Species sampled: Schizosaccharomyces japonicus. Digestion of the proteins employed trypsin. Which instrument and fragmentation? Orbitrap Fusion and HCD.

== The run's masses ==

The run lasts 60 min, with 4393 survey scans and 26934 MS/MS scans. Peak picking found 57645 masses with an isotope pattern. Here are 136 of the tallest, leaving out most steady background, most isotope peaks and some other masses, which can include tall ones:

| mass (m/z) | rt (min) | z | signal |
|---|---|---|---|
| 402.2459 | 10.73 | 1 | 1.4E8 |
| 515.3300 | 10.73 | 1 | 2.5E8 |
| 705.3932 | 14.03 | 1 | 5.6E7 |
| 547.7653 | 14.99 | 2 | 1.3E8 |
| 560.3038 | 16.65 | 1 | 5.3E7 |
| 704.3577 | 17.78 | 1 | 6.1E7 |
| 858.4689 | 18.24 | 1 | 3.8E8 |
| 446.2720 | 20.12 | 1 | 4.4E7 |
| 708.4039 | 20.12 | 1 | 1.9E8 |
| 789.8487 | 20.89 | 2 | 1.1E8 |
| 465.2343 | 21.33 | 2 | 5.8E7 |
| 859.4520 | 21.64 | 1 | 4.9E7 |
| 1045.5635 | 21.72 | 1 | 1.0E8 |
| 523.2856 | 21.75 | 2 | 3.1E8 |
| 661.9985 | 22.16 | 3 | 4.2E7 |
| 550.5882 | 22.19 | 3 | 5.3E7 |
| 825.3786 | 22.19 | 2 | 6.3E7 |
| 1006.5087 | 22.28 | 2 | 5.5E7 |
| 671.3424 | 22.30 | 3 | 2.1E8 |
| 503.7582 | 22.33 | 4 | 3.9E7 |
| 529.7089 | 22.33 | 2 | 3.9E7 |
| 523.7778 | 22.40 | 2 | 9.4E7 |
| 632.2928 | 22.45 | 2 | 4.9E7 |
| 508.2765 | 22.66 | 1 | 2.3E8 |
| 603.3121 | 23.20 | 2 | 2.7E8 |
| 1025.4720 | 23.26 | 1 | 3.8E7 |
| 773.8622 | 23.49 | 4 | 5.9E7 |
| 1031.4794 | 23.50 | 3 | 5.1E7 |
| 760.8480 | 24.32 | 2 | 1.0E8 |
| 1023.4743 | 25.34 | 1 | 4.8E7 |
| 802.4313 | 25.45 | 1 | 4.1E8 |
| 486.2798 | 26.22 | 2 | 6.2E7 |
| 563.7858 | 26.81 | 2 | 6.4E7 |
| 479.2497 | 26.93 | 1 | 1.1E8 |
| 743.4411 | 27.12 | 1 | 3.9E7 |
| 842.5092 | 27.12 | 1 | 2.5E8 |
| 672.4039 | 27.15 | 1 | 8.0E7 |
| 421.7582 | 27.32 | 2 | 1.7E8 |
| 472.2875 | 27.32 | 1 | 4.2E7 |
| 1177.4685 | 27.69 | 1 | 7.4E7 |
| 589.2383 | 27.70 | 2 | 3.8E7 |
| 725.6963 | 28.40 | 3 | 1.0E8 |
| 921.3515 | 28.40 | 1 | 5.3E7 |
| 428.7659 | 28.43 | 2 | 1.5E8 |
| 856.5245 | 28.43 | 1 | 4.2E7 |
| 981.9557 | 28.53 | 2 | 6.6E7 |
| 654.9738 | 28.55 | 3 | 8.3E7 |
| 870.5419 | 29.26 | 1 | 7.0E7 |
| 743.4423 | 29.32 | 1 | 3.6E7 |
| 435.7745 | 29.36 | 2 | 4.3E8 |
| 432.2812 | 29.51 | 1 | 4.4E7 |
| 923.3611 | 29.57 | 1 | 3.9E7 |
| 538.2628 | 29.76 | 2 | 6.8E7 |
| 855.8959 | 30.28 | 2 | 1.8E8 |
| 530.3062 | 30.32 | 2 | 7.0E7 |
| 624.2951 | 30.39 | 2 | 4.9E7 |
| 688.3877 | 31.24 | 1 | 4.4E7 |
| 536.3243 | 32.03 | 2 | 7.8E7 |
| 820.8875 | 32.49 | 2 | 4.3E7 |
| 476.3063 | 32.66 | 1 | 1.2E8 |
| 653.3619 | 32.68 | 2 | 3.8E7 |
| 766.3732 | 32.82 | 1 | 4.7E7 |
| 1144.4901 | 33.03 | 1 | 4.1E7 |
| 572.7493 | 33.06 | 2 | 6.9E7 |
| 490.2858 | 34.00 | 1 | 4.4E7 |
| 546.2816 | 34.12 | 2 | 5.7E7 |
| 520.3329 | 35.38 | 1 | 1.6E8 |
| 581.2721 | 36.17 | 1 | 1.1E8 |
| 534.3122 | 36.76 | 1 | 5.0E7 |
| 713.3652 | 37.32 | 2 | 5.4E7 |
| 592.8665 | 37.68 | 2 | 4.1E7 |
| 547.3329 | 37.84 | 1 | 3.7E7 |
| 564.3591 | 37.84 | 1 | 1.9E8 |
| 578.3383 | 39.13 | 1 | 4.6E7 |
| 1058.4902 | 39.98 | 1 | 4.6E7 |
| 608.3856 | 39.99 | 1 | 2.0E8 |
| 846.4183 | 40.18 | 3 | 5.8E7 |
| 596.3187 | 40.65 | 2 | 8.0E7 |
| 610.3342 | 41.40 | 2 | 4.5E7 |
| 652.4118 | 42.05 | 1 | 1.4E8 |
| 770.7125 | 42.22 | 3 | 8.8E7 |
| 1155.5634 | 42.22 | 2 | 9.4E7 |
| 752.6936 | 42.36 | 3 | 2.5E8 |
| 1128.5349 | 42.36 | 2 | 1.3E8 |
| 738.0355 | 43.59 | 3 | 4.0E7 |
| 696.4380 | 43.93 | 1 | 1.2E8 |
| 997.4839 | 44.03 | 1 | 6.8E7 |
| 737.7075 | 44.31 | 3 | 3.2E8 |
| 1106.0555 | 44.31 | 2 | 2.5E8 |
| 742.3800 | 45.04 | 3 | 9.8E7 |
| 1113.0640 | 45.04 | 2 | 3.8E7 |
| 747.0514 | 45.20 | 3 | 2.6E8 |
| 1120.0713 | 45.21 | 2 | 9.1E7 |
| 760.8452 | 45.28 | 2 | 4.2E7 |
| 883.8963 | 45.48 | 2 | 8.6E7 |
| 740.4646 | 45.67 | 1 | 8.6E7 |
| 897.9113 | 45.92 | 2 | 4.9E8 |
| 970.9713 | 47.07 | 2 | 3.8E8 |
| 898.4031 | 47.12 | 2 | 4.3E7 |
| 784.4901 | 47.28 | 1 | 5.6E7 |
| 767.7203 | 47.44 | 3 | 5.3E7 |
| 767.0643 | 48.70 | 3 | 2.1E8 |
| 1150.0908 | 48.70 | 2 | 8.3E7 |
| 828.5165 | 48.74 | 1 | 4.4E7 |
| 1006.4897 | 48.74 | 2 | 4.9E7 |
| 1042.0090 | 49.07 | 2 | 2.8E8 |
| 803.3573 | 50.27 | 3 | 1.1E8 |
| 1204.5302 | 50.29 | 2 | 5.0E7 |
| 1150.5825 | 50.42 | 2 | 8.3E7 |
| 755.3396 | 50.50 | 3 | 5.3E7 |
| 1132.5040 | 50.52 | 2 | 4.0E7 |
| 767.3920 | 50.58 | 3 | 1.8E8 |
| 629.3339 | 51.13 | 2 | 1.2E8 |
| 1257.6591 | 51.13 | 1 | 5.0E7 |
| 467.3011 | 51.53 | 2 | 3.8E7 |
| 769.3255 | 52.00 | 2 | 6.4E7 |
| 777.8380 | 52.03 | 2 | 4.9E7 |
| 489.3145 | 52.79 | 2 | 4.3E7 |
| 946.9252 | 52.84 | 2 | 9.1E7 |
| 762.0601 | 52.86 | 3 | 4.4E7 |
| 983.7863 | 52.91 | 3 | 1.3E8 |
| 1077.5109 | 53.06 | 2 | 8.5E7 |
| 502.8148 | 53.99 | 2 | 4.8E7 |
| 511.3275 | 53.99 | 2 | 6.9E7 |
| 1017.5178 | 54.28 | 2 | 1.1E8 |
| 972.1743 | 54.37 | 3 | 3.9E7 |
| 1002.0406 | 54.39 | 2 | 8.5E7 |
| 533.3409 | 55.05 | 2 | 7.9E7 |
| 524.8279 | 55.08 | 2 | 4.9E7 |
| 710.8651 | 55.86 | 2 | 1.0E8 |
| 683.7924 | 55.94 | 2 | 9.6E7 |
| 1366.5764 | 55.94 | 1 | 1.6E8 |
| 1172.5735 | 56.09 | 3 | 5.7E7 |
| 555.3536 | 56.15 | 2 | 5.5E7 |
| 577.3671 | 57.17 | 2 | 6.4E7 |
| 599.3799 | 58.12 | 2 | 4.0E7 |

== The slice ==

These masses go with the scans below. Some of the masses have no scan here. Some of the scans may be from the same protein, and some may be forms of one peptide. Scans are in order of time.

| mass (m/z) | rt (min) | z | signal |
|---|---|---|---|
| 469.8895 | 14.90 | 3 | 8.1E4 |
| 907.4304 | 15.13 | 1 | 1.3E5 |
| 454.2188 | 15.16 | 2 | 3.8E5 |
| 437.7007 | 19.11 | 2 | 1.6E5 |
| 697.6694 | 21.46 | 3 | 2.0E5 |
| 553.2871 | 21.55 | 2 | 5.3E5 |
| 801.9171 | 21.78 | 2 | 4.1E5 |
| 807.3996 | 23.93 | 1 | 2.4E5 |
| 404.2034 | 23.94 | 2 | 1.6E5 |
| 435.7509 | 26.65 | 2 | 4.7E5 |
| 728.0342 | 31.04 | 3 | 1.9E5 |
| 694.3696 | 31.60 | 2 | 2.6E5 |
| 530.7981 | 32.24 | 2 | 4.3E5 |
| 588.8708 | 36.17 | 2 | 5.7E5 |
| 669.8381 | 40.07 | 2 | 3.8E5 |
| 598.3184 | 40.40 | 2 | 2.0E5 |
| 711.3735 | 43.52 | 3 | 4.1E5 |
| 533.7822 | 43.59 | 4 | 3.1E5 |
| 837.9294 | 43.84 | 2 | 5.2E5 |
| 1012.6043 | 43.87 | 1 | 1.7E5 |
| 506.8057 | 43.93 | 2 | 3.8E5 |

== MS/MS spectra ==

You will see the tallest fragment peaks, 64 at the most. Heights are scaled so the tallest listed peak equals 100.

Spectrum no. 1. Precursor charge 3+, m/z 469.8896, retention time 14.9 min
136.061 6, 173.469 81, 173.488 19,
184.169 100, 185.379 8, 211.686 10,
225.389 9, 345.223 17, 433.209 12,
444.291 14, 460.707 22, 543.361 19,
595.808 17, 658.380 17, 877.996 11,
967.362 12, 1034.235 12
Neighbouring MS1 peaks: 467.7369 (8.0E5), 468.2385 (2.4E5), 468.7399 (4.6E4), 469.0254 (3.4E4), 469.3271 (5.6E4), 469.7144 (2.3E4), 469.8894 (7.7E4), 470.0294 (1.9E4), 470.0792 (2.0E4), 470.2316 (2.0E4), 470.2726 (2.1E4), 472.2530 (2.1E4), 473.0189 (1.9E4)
Shortlist:
- GC(cam)NSHGHDVVLGR, strong
Source protein: Dihydroorotate dehydrogenase (quinone), mitochondrial (ura3, B6JXQ5)
Matched peaks: 345.223 (y3), 444.291 (y4), 543.361 (y5), 595.808 (y11²⁺), 658.380 (y6)

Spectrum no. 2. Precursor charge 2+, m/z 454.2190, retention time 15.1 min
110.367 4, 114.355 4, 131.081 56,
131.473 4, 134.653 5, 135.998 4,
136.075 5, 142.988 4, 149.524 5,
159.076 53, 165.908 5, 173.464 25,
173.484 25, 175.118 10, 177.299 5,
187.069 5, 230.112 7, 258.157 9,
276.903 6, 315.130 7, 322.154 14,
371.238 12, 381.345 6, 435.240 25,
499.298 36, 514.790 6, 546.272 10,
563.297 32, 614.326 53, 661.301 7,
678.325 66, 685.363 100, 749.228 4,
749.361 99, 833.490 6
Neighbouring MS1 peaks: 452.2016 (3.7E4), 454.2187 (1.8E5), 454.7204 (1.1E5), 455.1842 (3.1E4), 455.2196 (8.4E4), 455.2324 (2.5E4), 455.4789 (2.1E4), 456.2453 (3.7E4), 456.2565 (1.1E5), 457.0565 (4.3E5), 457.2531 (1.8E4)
Shortlist:
- SAADQLM(ox)R, very strong
Source protein: Dihydroorotate dehydrogenase (quinone), mitochondrial (ura3, B6JXQ5)
Matched peaks: 131.081 (a2), 159.076 (b2), 175.118 (y1), 230.112 (b3), 258.157 (y2-CH4SO), 315.130 (ADQ internal), 322.154 (y2), 371.238 (y3-CH4SO), 435.240 (y3), 499.298 (y4-CH4SO), 546.272 (y4-NH3), 563.297 (y4), 614.326 (y5-CH4SO), 661.301 (y5-NH3), 678.325 (y5), 685.363 (y6-CH4SO), 749.361 (y6)

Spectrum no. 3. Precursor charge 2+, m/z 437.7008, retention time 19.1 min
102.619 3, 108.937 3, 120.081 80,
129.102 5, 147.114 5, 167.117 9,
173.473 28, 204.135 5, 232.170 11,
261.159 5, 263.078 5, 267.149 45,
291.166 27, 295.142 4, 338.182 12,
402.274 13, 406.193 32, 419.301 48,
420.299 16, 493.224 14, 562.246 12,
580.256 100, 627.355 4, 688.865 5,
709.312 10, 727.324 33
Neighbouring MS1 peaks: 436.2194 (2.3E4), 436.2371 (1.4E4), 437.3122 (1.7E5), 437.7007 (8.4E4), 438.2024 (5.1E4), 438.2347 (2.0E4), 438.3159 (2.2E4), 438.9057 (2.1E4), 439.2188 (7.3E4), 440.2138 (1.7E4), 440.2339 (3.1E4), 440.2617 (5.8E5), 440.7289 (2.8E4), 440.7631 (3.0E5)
Shortlist:
- FFSSN(deam)GSK, very strong
Source protein: Dihydroorotate dehydrogenase (quinone), mitochondrial (ura3, B6JXQ5)
Matched peaks: 120.081 (immonium F), 129.102 (y1-H2O), 147.114 (y1), 267.149 (a2), 291.166 (y3), 295.142 (b2), 406.193 (y4), 493.224 (y5), 562.246 (y6-H2O), 580.256 (y6), 709.312 (y7-H2O), 727.324 (y7)

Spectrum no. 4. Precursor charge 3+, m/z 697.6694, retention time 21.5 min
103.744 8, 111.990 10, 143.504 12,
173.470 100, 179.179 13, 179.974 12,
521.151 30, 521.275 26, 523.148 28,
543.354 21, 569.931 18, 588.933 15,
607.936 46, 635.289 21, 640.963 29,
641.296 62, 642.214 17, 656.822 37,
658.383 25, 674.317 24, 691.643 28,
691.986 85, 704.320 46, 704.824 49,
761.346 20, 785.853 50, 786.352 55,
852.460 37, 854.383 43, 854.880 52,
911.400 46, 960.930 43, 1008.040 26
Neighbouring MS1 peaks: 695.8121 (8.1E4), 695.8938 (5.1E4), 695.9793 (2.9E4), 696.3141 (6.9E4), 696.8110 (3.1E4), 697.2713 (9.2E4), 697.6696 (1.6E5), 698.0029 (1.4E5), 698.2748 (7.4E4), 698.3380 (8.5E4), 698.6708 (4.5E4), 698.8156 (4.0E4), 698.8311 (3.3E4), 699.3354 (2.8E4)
Shortlist:
- AVVNHYGC(cam)NSHGHDVVLGR, strong
Source protein: Dihydroorotate dehydrogenase (quinone), mitochondrial (ura3, B6JXQ5)
Matched peaks: 521.275 (b5), 543.354 (y5), 607.936 (y16³⁺), 640.963 (y17³⁺), 641.296 (y17³⁺+i), 658.383 (y6), 691.986 (parent-NH3³⁺), 704.320 (y13²⁺), 704.824 (y13²⁺+i), 785.853 (y14²⁺), 786.352 (y14²⁺+i), 852.460 (y8), 854.383 (y15²⁺), 854.880 (y15²⁺+i), 911.400 (y16²⁺), 960.930 (y17²⁺)

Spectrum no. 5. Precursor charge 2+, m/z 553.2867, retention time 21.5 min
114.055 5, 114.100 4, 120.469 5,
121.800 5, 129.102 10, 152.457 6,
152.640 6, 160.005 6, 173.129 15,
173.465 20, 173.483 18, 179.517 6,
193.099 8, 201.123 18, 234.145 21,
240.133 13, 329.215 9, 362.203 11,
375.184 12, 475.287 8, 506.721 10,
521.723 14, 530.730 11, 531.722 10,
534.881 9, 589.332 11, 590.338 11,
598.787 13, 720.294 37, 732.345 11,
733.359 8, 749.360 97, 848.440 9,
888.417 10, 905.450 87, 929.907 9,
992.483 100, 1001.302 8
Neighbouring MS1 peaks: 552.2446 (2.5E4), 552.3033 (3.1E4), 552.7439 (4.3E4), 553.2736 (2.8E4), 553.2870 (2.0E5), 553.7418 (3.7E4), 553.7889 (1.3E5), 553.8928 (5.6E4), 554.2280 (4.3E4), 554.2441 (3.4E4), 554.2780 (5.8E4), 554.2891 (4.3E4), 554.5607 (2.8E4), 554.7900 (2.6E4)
Shortlist:
- ISGVC(cam)NLQSK, very strong
Source protein: Dihydroorotate dehydrogenase (quinone), mitochondrial (ura3, B6JXQ5)
Matched peaks: 129.102 (y1-H2O), 173.129 (a2), 201.123 (b2), 234.145 (y2), 240.133 (b3-H2O), 362.203 (y3), 375.184 (y6²⁺), 475.287 (y4), 589.332 (y5), 749.360 (y6), 888.417 (y8-NH3), 905.450 (y8), 992.483 (y9)

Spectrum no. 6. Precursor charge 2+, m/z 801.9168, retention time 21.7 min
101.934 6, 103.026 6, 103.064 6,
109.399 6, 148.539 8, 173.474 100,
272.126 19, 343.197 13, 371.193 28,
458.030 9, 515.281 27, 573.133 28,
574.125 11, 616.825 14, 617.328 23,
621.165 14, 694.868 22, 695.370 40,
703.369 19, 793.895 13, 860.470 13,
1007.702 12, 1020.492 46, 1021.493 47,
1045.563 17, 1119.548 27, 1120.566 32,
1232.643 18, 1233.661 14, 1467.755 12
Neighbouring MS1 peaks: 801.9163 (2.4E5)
Shortlist:
- VDGVIVC(cam)NSTGTRPK, strong
Source protein: Dihydroorotate dehydrogenase (quinone), mitochondrial (ura3, B6JXQ5)
Matched peaks: 272.126 (b3), 343.197 (a4), 371.193 (b4), 616.825 (y11²⁺), 694.868 (y13²⁺), 860.470 (y8), 1020.492 (y9), 1021.493 (y9+i), 1119.548 (y10), 1232.643 (y11)

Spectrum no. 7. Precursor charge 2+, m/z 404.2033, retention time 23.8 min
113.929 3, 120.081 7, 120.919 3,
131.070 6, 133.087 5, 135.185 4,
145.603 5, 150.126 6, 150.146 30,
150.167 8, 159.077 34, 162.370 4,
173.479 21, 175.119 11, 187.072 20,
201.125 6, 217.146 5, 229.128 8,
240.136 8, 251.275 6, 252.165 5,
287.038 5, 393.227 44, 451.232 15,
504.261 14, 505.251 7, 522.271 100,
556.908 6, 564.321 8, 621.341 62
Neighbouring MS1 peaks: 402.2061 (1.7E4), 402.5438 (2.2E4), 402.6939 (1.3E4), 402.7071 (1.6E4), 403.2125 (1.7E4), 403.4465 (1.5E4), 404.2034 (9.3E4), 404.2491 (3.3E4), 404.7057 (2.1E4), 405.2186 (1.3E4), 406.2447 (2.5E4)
Shortlist:
- DAVEFAR, strong
Source protein: Dihydroorotate dehydrogenase (quinone), mitochondrial (ura3, B6JXQ5)
Matched peaks: 120.081 (immonium F), 159.077 (a2), 175.119 (y1), 187.072 (b2), 229.128 (y2-NH3), 393.227 (y3), 504.261 (y4-H2O), 505.251 (y4-NH3), 522.271 (y4), 621.341 (y5)

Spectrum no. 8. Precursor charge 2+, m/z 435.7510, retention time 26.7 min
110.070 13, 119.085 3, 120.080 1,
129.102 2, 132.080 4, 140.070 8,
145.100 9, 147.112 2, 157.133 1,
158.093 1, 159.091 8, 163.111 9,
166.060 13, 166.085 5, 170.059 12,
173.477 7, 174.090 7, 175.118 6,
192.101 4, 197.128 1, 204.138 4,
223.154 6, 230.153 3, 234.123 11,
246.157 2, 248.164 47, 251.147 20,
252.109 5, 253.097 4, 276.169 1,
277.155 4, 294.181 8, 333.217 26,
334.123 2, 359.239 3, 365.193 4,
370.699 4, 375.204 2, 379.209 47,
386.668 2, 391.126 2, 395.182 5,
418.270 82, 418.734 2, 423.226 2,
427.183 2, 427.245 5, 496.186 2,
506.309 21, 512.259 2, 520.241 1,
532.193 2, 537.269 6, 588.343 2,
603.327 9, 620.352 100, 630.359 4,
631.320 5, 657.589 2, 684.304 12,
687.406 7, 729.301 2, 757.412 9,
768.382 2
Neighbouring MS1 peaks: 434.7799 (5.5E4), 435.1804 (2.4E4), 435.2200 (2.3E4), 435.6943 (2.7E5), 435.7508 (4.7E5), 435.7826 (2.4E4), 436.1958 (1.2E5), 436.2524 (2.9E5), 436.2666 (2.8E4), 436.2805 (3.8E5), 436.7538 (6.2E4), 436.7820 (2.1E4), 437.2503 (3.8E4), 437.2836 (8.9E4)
Shortlist:
- IHNFLAR, very strong
Source protein: Dihydroorotate dehydrogenase (quinone), mitochondrial (ura3, B6JXQ5)
Matched peaks: 110.070 (immonium H), 120.080 (immonium F), 158.093 (y1-NH3), 175.118 (y1), 223.154 (a2), 246.157 (y2), 251.147 (b2), 252.109 (HN internal), 359.239 (y3), 365.193 (b3), 370.699 (y6-NH3²⁺), 375.204 (NFL internal), 379.209 (y6²⁺), 427.245 (parent-NH3²⁺), 506.309 (y4), 512.259 (b4), 603.327 (y5-NH3), 620.352 (y5), 757.412 (y6)

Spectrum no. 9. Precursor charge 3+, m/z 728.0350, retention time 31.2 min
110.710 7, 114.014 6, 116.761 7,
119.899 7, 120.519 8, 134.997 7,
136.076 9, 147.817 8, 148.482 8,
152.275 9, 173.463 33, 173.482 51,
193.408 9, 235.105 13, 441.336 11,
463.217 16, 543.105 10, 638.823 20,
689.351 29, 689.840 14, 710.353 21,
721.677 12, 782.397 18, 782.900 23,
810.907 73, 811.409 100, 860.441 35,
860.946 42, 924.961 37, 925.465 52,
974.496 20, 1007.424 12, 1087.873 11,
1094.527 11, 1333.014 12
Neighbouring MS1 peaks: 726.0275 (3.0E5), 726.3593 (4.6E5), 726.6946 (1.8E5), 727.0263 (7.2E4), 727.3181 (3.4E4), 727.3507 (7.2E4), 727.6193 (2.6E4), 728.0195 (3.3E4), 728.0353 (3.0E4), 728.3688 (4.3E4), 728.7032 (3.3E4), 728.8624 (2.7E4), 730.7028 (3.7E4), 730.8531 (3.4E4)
Shortlist:
- AYVEVGSVTPEPQPGNERPR, strong
Source protein: Dihydroorotate dehydrogenase (quinone), mitochondrial (ura3, B6JXQ5)
Matched peaks: 136.076 (immonium Y), 235.105 (b2), 463.217 (b4), 638.823 (y11²⁺), 689.351 (y12²⁺), 782.397 (y14²⁺), 782.900 (y14²⁺+i), 810.907 (y15²⁺), 811.409 (y15²⁺+i), 860.441 (y16²⁺), 860.946 (y16²⁺+i), 924.961 (y17²⁺), 925.465 (y17²⁺+i), 974.496 (y18²⁺)

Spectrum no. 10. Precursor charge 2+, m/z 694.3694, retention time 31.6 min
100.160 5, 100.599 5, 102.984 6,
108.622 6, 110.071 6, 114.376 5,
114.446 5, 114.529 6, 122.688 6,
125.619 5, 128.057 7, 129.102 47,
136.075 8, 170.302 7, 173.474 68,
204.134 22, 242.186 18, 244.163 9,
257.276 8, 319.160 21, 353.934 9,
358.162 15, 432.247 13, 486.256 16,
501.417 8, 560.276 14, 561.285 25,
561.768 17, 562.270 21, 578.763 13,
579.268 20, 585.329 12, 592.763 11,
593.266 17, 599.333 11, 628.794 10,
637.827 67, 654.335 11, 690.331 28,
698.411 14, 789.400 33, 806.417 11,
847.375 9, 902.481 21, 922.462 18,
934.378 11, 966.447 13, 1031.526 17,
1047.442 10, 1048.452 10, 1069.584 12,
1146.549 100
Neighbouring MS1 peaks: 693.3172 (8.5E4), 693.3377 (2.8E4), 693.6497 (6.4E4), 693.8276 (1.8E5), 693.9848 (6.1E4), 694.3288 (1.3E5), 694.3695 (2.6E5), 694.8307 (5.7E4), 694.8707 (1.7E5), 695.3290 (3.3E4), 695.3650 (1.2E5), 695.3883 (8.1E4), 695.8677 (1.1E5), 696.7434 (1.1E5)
Shortlist:
- IKDEIVEELN(deam)GK, very strong
Source protein: Dihydroorotate dehydrogenase (quinone), mitochondrial (ura3, B6JXQ5)
Matched peaks: 129.102 (y1-H2O), 204.134 (y2), 242.186 (b2), 319.160 (y3), 358.162 (DEI internal), 432.247 (y4), 486.256 (b4), 561.285 (y5), 599.333 (b5), 637.827 (y11²⁺), 690.331 (y6), 698.411 (b6), 789.400 (y7), 902.481 (y8), 1031.526 (y9), 1069.584 (b9), 1146.549 (y10)

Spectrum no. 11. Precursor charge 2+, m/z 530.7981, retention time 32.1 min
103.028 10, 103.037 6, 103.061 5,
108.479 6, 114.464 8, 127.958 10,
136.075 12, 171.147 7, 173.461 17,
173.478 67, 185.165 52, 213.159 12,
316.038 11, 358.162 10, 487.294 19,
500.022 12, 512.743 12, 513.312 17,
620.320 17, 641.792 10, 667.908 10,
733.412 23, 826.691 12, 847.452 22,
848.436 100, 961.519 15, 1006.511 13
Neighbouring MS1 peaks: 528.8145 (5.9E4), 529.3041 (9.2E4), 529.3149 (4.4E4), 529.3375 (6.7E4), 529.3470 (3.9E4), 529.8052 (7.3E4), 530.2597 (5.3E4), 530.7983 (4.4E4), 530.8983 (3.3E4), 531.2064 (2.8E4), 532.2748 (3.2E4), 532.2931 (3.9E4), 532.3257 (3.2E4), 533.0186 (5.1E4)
Shortlist:
- VLDVSTEGLK, moderate
Source protein: Ribosome biogenesis protein Nop6 (nop8, B6K7A1), if the peptide is right
Matched peaks: 185.165 (a2), 213.159 (b2), 733.412 (y7), 848.436 (y8), 961.519 (y9)

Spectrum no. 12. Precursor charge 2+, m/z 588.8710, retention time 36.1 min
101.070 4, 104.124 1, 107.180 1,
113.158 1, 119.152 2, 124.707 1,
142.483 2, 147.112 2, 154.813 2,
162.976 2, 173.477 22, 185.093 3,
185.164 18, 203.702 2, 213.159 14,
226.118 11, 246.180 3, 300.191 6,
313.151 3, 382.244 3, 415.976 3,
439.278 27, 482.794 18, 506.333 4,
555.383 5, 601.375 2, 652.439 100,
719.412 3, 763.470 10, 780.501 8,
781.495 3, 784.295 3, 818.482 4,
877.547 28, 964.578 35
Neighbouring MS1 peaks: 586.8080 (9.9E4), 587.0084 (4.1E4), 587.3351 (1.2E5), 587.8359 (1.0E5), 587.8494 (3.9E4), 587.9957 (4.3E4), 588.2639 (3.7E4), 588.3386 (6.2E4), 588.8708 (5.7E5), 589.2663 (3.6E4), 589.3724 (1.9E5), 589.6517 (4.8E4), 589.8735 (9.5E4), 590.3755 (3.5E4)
Shortlist:
- LVSPQPPIVVK, very strong
Source protein: Dihydroorotate dehydrogenase (quinone), mitochondrial (ura3, B6JXQ5)
Matched peaks: 101.070 (immonium Q), 147.112 (y1), 185.093 (SP internal), 185.164 (a2), 213.159 (b2), 226.118 (PQ internal), 246.180 (y2), 300.191 (b3), 313.151 (SPQ internal), 439.278 (y8²⁺), 482.794 (y9²⁺), 506.333 (PPIVV internal), 555.383 (y5), 652.439 (y6), 719.412 (b7), 763.470 (y7-NH3), 780.501 (y7), 877.547 (y8), 964.578 (y9)

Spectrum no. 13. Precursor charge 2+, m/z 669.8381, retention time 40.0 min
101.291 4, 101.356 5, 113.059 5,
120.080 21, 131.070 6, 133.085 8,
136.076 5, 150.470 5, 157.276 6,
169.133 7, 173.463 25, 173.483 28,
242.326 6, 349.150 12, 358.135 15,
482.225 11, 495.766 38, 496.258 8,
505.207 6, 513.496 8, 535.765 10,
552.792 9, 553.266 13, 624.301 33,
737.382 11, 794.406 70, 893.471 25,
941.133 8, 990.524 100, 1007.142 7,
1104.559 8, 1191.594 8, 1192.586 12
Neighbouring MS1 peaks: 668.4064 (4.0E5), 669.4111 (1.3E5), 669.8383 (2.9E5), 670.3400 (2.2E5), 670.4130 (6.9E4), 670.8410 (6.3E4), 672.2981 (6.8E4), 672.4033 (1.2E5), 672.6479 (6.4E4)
Shortlist:
- FSNPVGLAAGYDK, very strong
Source protein: Dihydroorotate dehydrogenase (quinone), mitochondrial (ura3, B6JXQ5)
Matched peaks: 120.080 (immonium F), 136.076 (immonium Y), 349.150 (b3), 482.225 (y4), 495.766 (y10²⁺), 552.792 (y11²⁺), 553.266 (y5), 624.301 (y6), 737.382 (y7), 794.406 (y8), 893.471 (y9), 990.524 (y10), 1104.559 (y11), 1191.594 (y12)

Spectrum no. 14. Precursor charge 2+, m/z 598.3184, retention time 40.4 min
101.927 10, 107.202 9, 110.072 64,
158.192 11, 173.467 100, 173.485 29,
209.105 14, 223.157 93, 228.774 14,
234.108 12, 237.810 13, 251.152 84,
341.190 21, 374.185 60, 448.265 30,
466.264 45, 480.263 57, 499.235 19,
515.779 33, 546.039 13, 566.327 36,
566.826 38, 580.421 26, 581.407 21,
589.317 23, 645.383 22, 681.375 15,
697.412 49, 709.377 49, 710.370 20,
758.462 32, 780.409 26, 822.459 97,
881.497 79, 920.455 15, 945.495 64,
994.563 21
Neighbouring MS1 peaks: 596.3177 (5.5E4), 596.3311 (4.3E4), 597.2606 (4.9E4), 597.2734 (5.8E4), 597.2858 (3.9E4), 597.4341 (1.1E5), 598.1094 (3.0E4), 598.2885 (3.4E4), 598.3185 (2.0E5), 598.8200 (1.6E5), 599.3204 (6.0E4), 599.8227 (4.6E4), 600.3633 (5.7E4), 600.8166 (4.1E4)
Shortlist:
- HITM(ox)PLLHAF, very strong
Source protein: Dihydroorotate dehydrogenase (quinone), mitochondrial (ura3, B6JXQ5)
Matched peaks: 110.072 (immonium H), 209.105 (HA internal), 223.157 (a2), 251.152 (b2), 374.185 (y3), 480.263 (b8²⁺), 499.235 (b4), 515.779 (b9²⁺), 566.327 (parent-CH4SO²⁺), 566.826 (parent-CH4SO²⁺+i), 589.317 (parent-H2O²⁺), 681.375 (a6), 697.412 (y6), 709.377 (b6), 758.462 (b7-CH4SO), 822.459 (b7), 881.497 (y8-CH4SO), 945.495 (y8)

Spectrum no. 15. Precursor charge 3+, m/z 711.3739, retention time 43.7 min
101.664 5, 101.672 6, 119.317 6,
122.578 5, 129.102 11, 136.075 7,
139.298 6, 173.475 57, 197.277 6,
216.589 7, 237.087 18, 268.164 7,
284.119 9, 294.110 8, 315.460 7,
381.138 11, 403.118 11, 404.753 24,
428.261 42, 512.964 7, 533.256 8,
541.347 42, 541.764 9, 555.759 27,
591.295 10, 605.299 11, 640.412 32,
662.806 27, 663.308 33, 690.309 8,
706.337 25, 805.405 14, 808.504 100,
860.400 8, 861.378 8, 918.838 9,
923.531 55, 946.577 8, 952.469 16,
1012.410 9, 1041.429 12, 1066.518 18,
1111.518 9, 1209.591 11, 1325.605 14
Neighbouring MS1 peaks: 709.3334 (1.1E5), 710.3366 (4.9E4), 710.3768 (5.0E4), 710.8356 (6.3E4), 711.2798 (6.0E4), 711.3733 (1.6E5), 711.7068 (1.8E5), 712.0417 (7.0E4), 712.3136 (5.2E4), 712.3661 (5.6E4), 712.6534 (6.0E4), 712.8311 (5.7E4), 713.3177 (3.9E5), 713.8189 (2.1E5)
Shortlist:
- KFDKDPESYVDPAVLGVPR, strong
Source protein: Dihydroorotate dehydrogenase (quinone), mitochondrial (ura3, B6JXQ5)
Matched peaks: 136.075 (immonium Y), 268.164 (PAV internal), 404.753 (y8²⁺), 428.261 (y4), 541.347 (y5), 555.759 (b9²⁺), 605.299 (b10²⁺), 640.412 (y6), 662.806 (b11²⁺), 663.308 (b11²⁺+i), 808.504 (y8), 923.531 (y9), 1209.591 (b10)

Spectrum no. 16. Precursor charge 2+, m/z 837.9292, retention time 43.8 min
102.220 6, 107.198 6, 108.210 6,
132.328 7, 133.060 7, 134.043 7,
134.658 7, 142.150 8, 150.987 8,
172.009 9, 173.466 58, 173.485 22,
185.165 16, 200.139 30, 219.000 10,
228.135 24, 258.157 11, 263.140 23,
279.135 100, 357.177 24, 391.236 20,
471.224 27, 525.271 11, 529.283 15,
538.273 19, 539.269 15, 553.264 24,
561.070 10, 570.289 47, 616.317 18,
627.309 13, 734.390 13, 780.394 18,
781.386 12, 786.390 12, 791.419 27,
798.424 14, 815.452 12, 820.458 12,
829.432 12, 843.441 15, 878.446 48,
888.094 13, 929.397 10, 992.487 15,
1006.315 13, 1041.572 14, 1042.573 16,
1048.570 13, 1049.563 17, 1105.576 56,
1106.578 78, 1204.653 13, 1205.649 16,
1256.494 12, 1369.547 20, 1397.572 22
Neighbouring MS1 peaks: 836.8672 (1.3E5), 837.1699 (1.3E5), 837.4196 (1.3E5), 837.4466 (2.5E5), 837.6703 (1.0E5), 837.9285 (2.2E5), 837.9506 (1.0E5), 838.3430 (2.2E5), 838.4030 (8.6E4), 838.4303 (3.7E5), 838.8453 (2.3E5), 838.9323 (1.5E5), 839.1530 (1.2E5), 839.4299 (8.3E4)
Shortlist:
- NLENVGGISGPVM(ox)KPF, very strong
Source protein: Dihydroorotate dehydrogenase (quinone), mitochondrial (ura3, B6JXQ5)
Matched peaks: 200.139 (a2), 228.135 (b2), 263.140 (y2), 357.177 (b3), 391.236 (y3), 471.224 (b4), 538.273 (y4), 553.264 (b5-NH3), 570.289 (b5), 627.309 (b6), 734.390 (y6), 780.394 (b8-NH3), 791.419 (y7), 829.432 (parent-NH3²⁺), 878.446 (y8), 1041.572 (y11-CH4SO), 1042.573 (y11-CH4SO+i), 1048.570 (y10), 1105.576 (y11), 1204.653 (y12), 1205.649 (y12+i)

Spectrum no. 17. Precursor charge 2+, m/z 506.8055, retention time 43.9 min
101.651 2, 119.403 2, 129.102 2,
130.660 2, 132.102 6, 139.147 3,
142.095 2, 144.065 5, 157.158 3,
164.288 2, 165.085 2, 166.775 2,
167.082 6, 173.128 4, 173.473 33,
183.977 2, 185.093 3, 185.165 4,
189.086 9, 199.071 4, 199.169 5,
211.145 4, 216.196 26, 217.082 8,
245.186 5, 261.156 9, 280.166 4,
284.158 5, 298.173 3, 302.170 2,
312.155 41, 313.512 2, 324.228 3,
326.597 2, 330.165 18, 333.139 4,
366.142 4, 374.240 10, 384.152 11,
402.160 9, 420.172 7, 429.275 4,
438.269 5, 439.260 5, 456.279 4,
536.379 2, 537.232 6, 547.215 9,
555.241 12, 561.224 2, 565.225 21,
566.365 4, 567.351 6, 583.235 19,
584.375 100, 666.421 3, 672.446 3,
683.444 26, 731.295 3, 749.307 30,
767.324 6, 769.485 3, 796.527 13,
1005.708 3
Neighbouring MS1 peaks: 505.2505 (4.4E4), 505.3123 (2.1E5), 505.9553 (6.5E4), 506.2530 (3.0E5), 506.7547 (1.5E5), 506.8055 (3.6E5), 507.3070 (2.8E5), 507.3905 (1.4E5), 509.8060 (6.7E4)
Shortlist:
- DTLVPLLNK, very strong
Source protein: Dihydroorotate dehydrogenase (quinone), mitochondrial (ura3, B6JXQ5)
Matched peaks: 129.102 (y1-H2O), 189.086 (a2), 199.071 (b2-H2O), 211.145 (PL internal), 217.082 (b2), 261.156 (y2), 302.170 (a3), 312.155 (b3-H2O), 324.228 (PLL internal), 330.165 (b3), 374.240 (y3), 438.269 (PLLN internal), 567.351 (y5-NH3), 584.375 (y5), 666.421 (y6-NH3), 683.444 (y6), 796.527 (y7)

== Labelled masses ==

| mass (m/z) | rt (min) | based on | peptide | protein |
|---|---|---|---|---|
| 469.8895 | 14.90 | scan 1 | GC(cam)NSHGHDVVLGR | ura3 |
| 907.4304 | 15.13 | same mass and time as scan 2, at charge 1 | SAADQLM(ox)R | ura3 |
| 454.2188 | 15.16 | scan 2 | SAADQLM(ox)R | ura3 |
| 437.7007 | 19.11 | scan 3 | FFSSN(deam)GSK | ura3 |
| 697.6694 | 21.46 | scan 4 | AVVNHYGC(cam)NSHGHDVVLGR | ura3 |
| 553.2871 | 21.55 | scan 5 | ISGVC(cam)NLQSK | ura3 |
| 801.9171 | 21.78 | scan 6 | VDGVIVC(cam)NSTGTRPK | ura3 |
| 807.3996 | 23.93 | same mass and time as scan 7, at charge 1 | DAVEFAR | ura3 |
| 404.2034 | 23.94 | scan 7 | DAVEFAR | ura3 |
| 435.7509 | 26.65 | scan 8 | IHNFLAR | ura3 |
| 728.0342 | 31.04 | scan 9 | AYVEVGSVTPEPQPGNERPR | ura3 |
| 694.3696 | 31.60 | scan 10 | IKDEIVEELN(deam)GK | ura3 |
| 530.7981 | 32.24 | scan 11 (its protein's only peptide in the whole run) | VLDVSTEGLK (uncertain) | nop8, if the peptide is right (rests on one peptide) |
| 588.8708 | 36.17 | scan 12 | LVSPQPPIVVK | ura3 |
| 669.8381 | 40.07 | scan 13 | FSNPVGLAAGYDK | ura3 |
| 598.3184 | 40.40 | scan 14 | HITM(ox)PLLHAF | ura3 |
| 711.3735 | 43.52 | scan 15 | KFDKDPESYVDPAVLGVPR | ura3 |
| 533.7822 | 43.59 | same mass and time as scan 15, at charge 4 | KFDKDPESYVDPAVLGVPR | ura3 |
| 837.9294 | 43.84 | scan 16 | NLENVGGISGPVM(ox)KPF | ura3 |
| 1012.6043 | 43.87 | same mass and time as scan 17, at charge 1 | DTLVPLLNK | ura3 |
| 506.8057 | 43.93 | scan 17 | DTLVPLLNK | ura3 |

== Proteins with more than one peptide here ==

- Scans 1, 2, 3, 4, 5, 6, 7, 8, 9, 10, 12, 13, 14, 15, 16 and 17: 16 peptides of Dihydroorotate dehydrogenase (quinone), mitochondrial (ura3, B6JXQ5). These scans cover residues 7-14, 24-31, 64-73, 112-124, 138-157, 166-184, 189-195, 203-221, 268-286, 294-304, 326-340, 347-362, 391-397 and 420-431 of its 442 residues.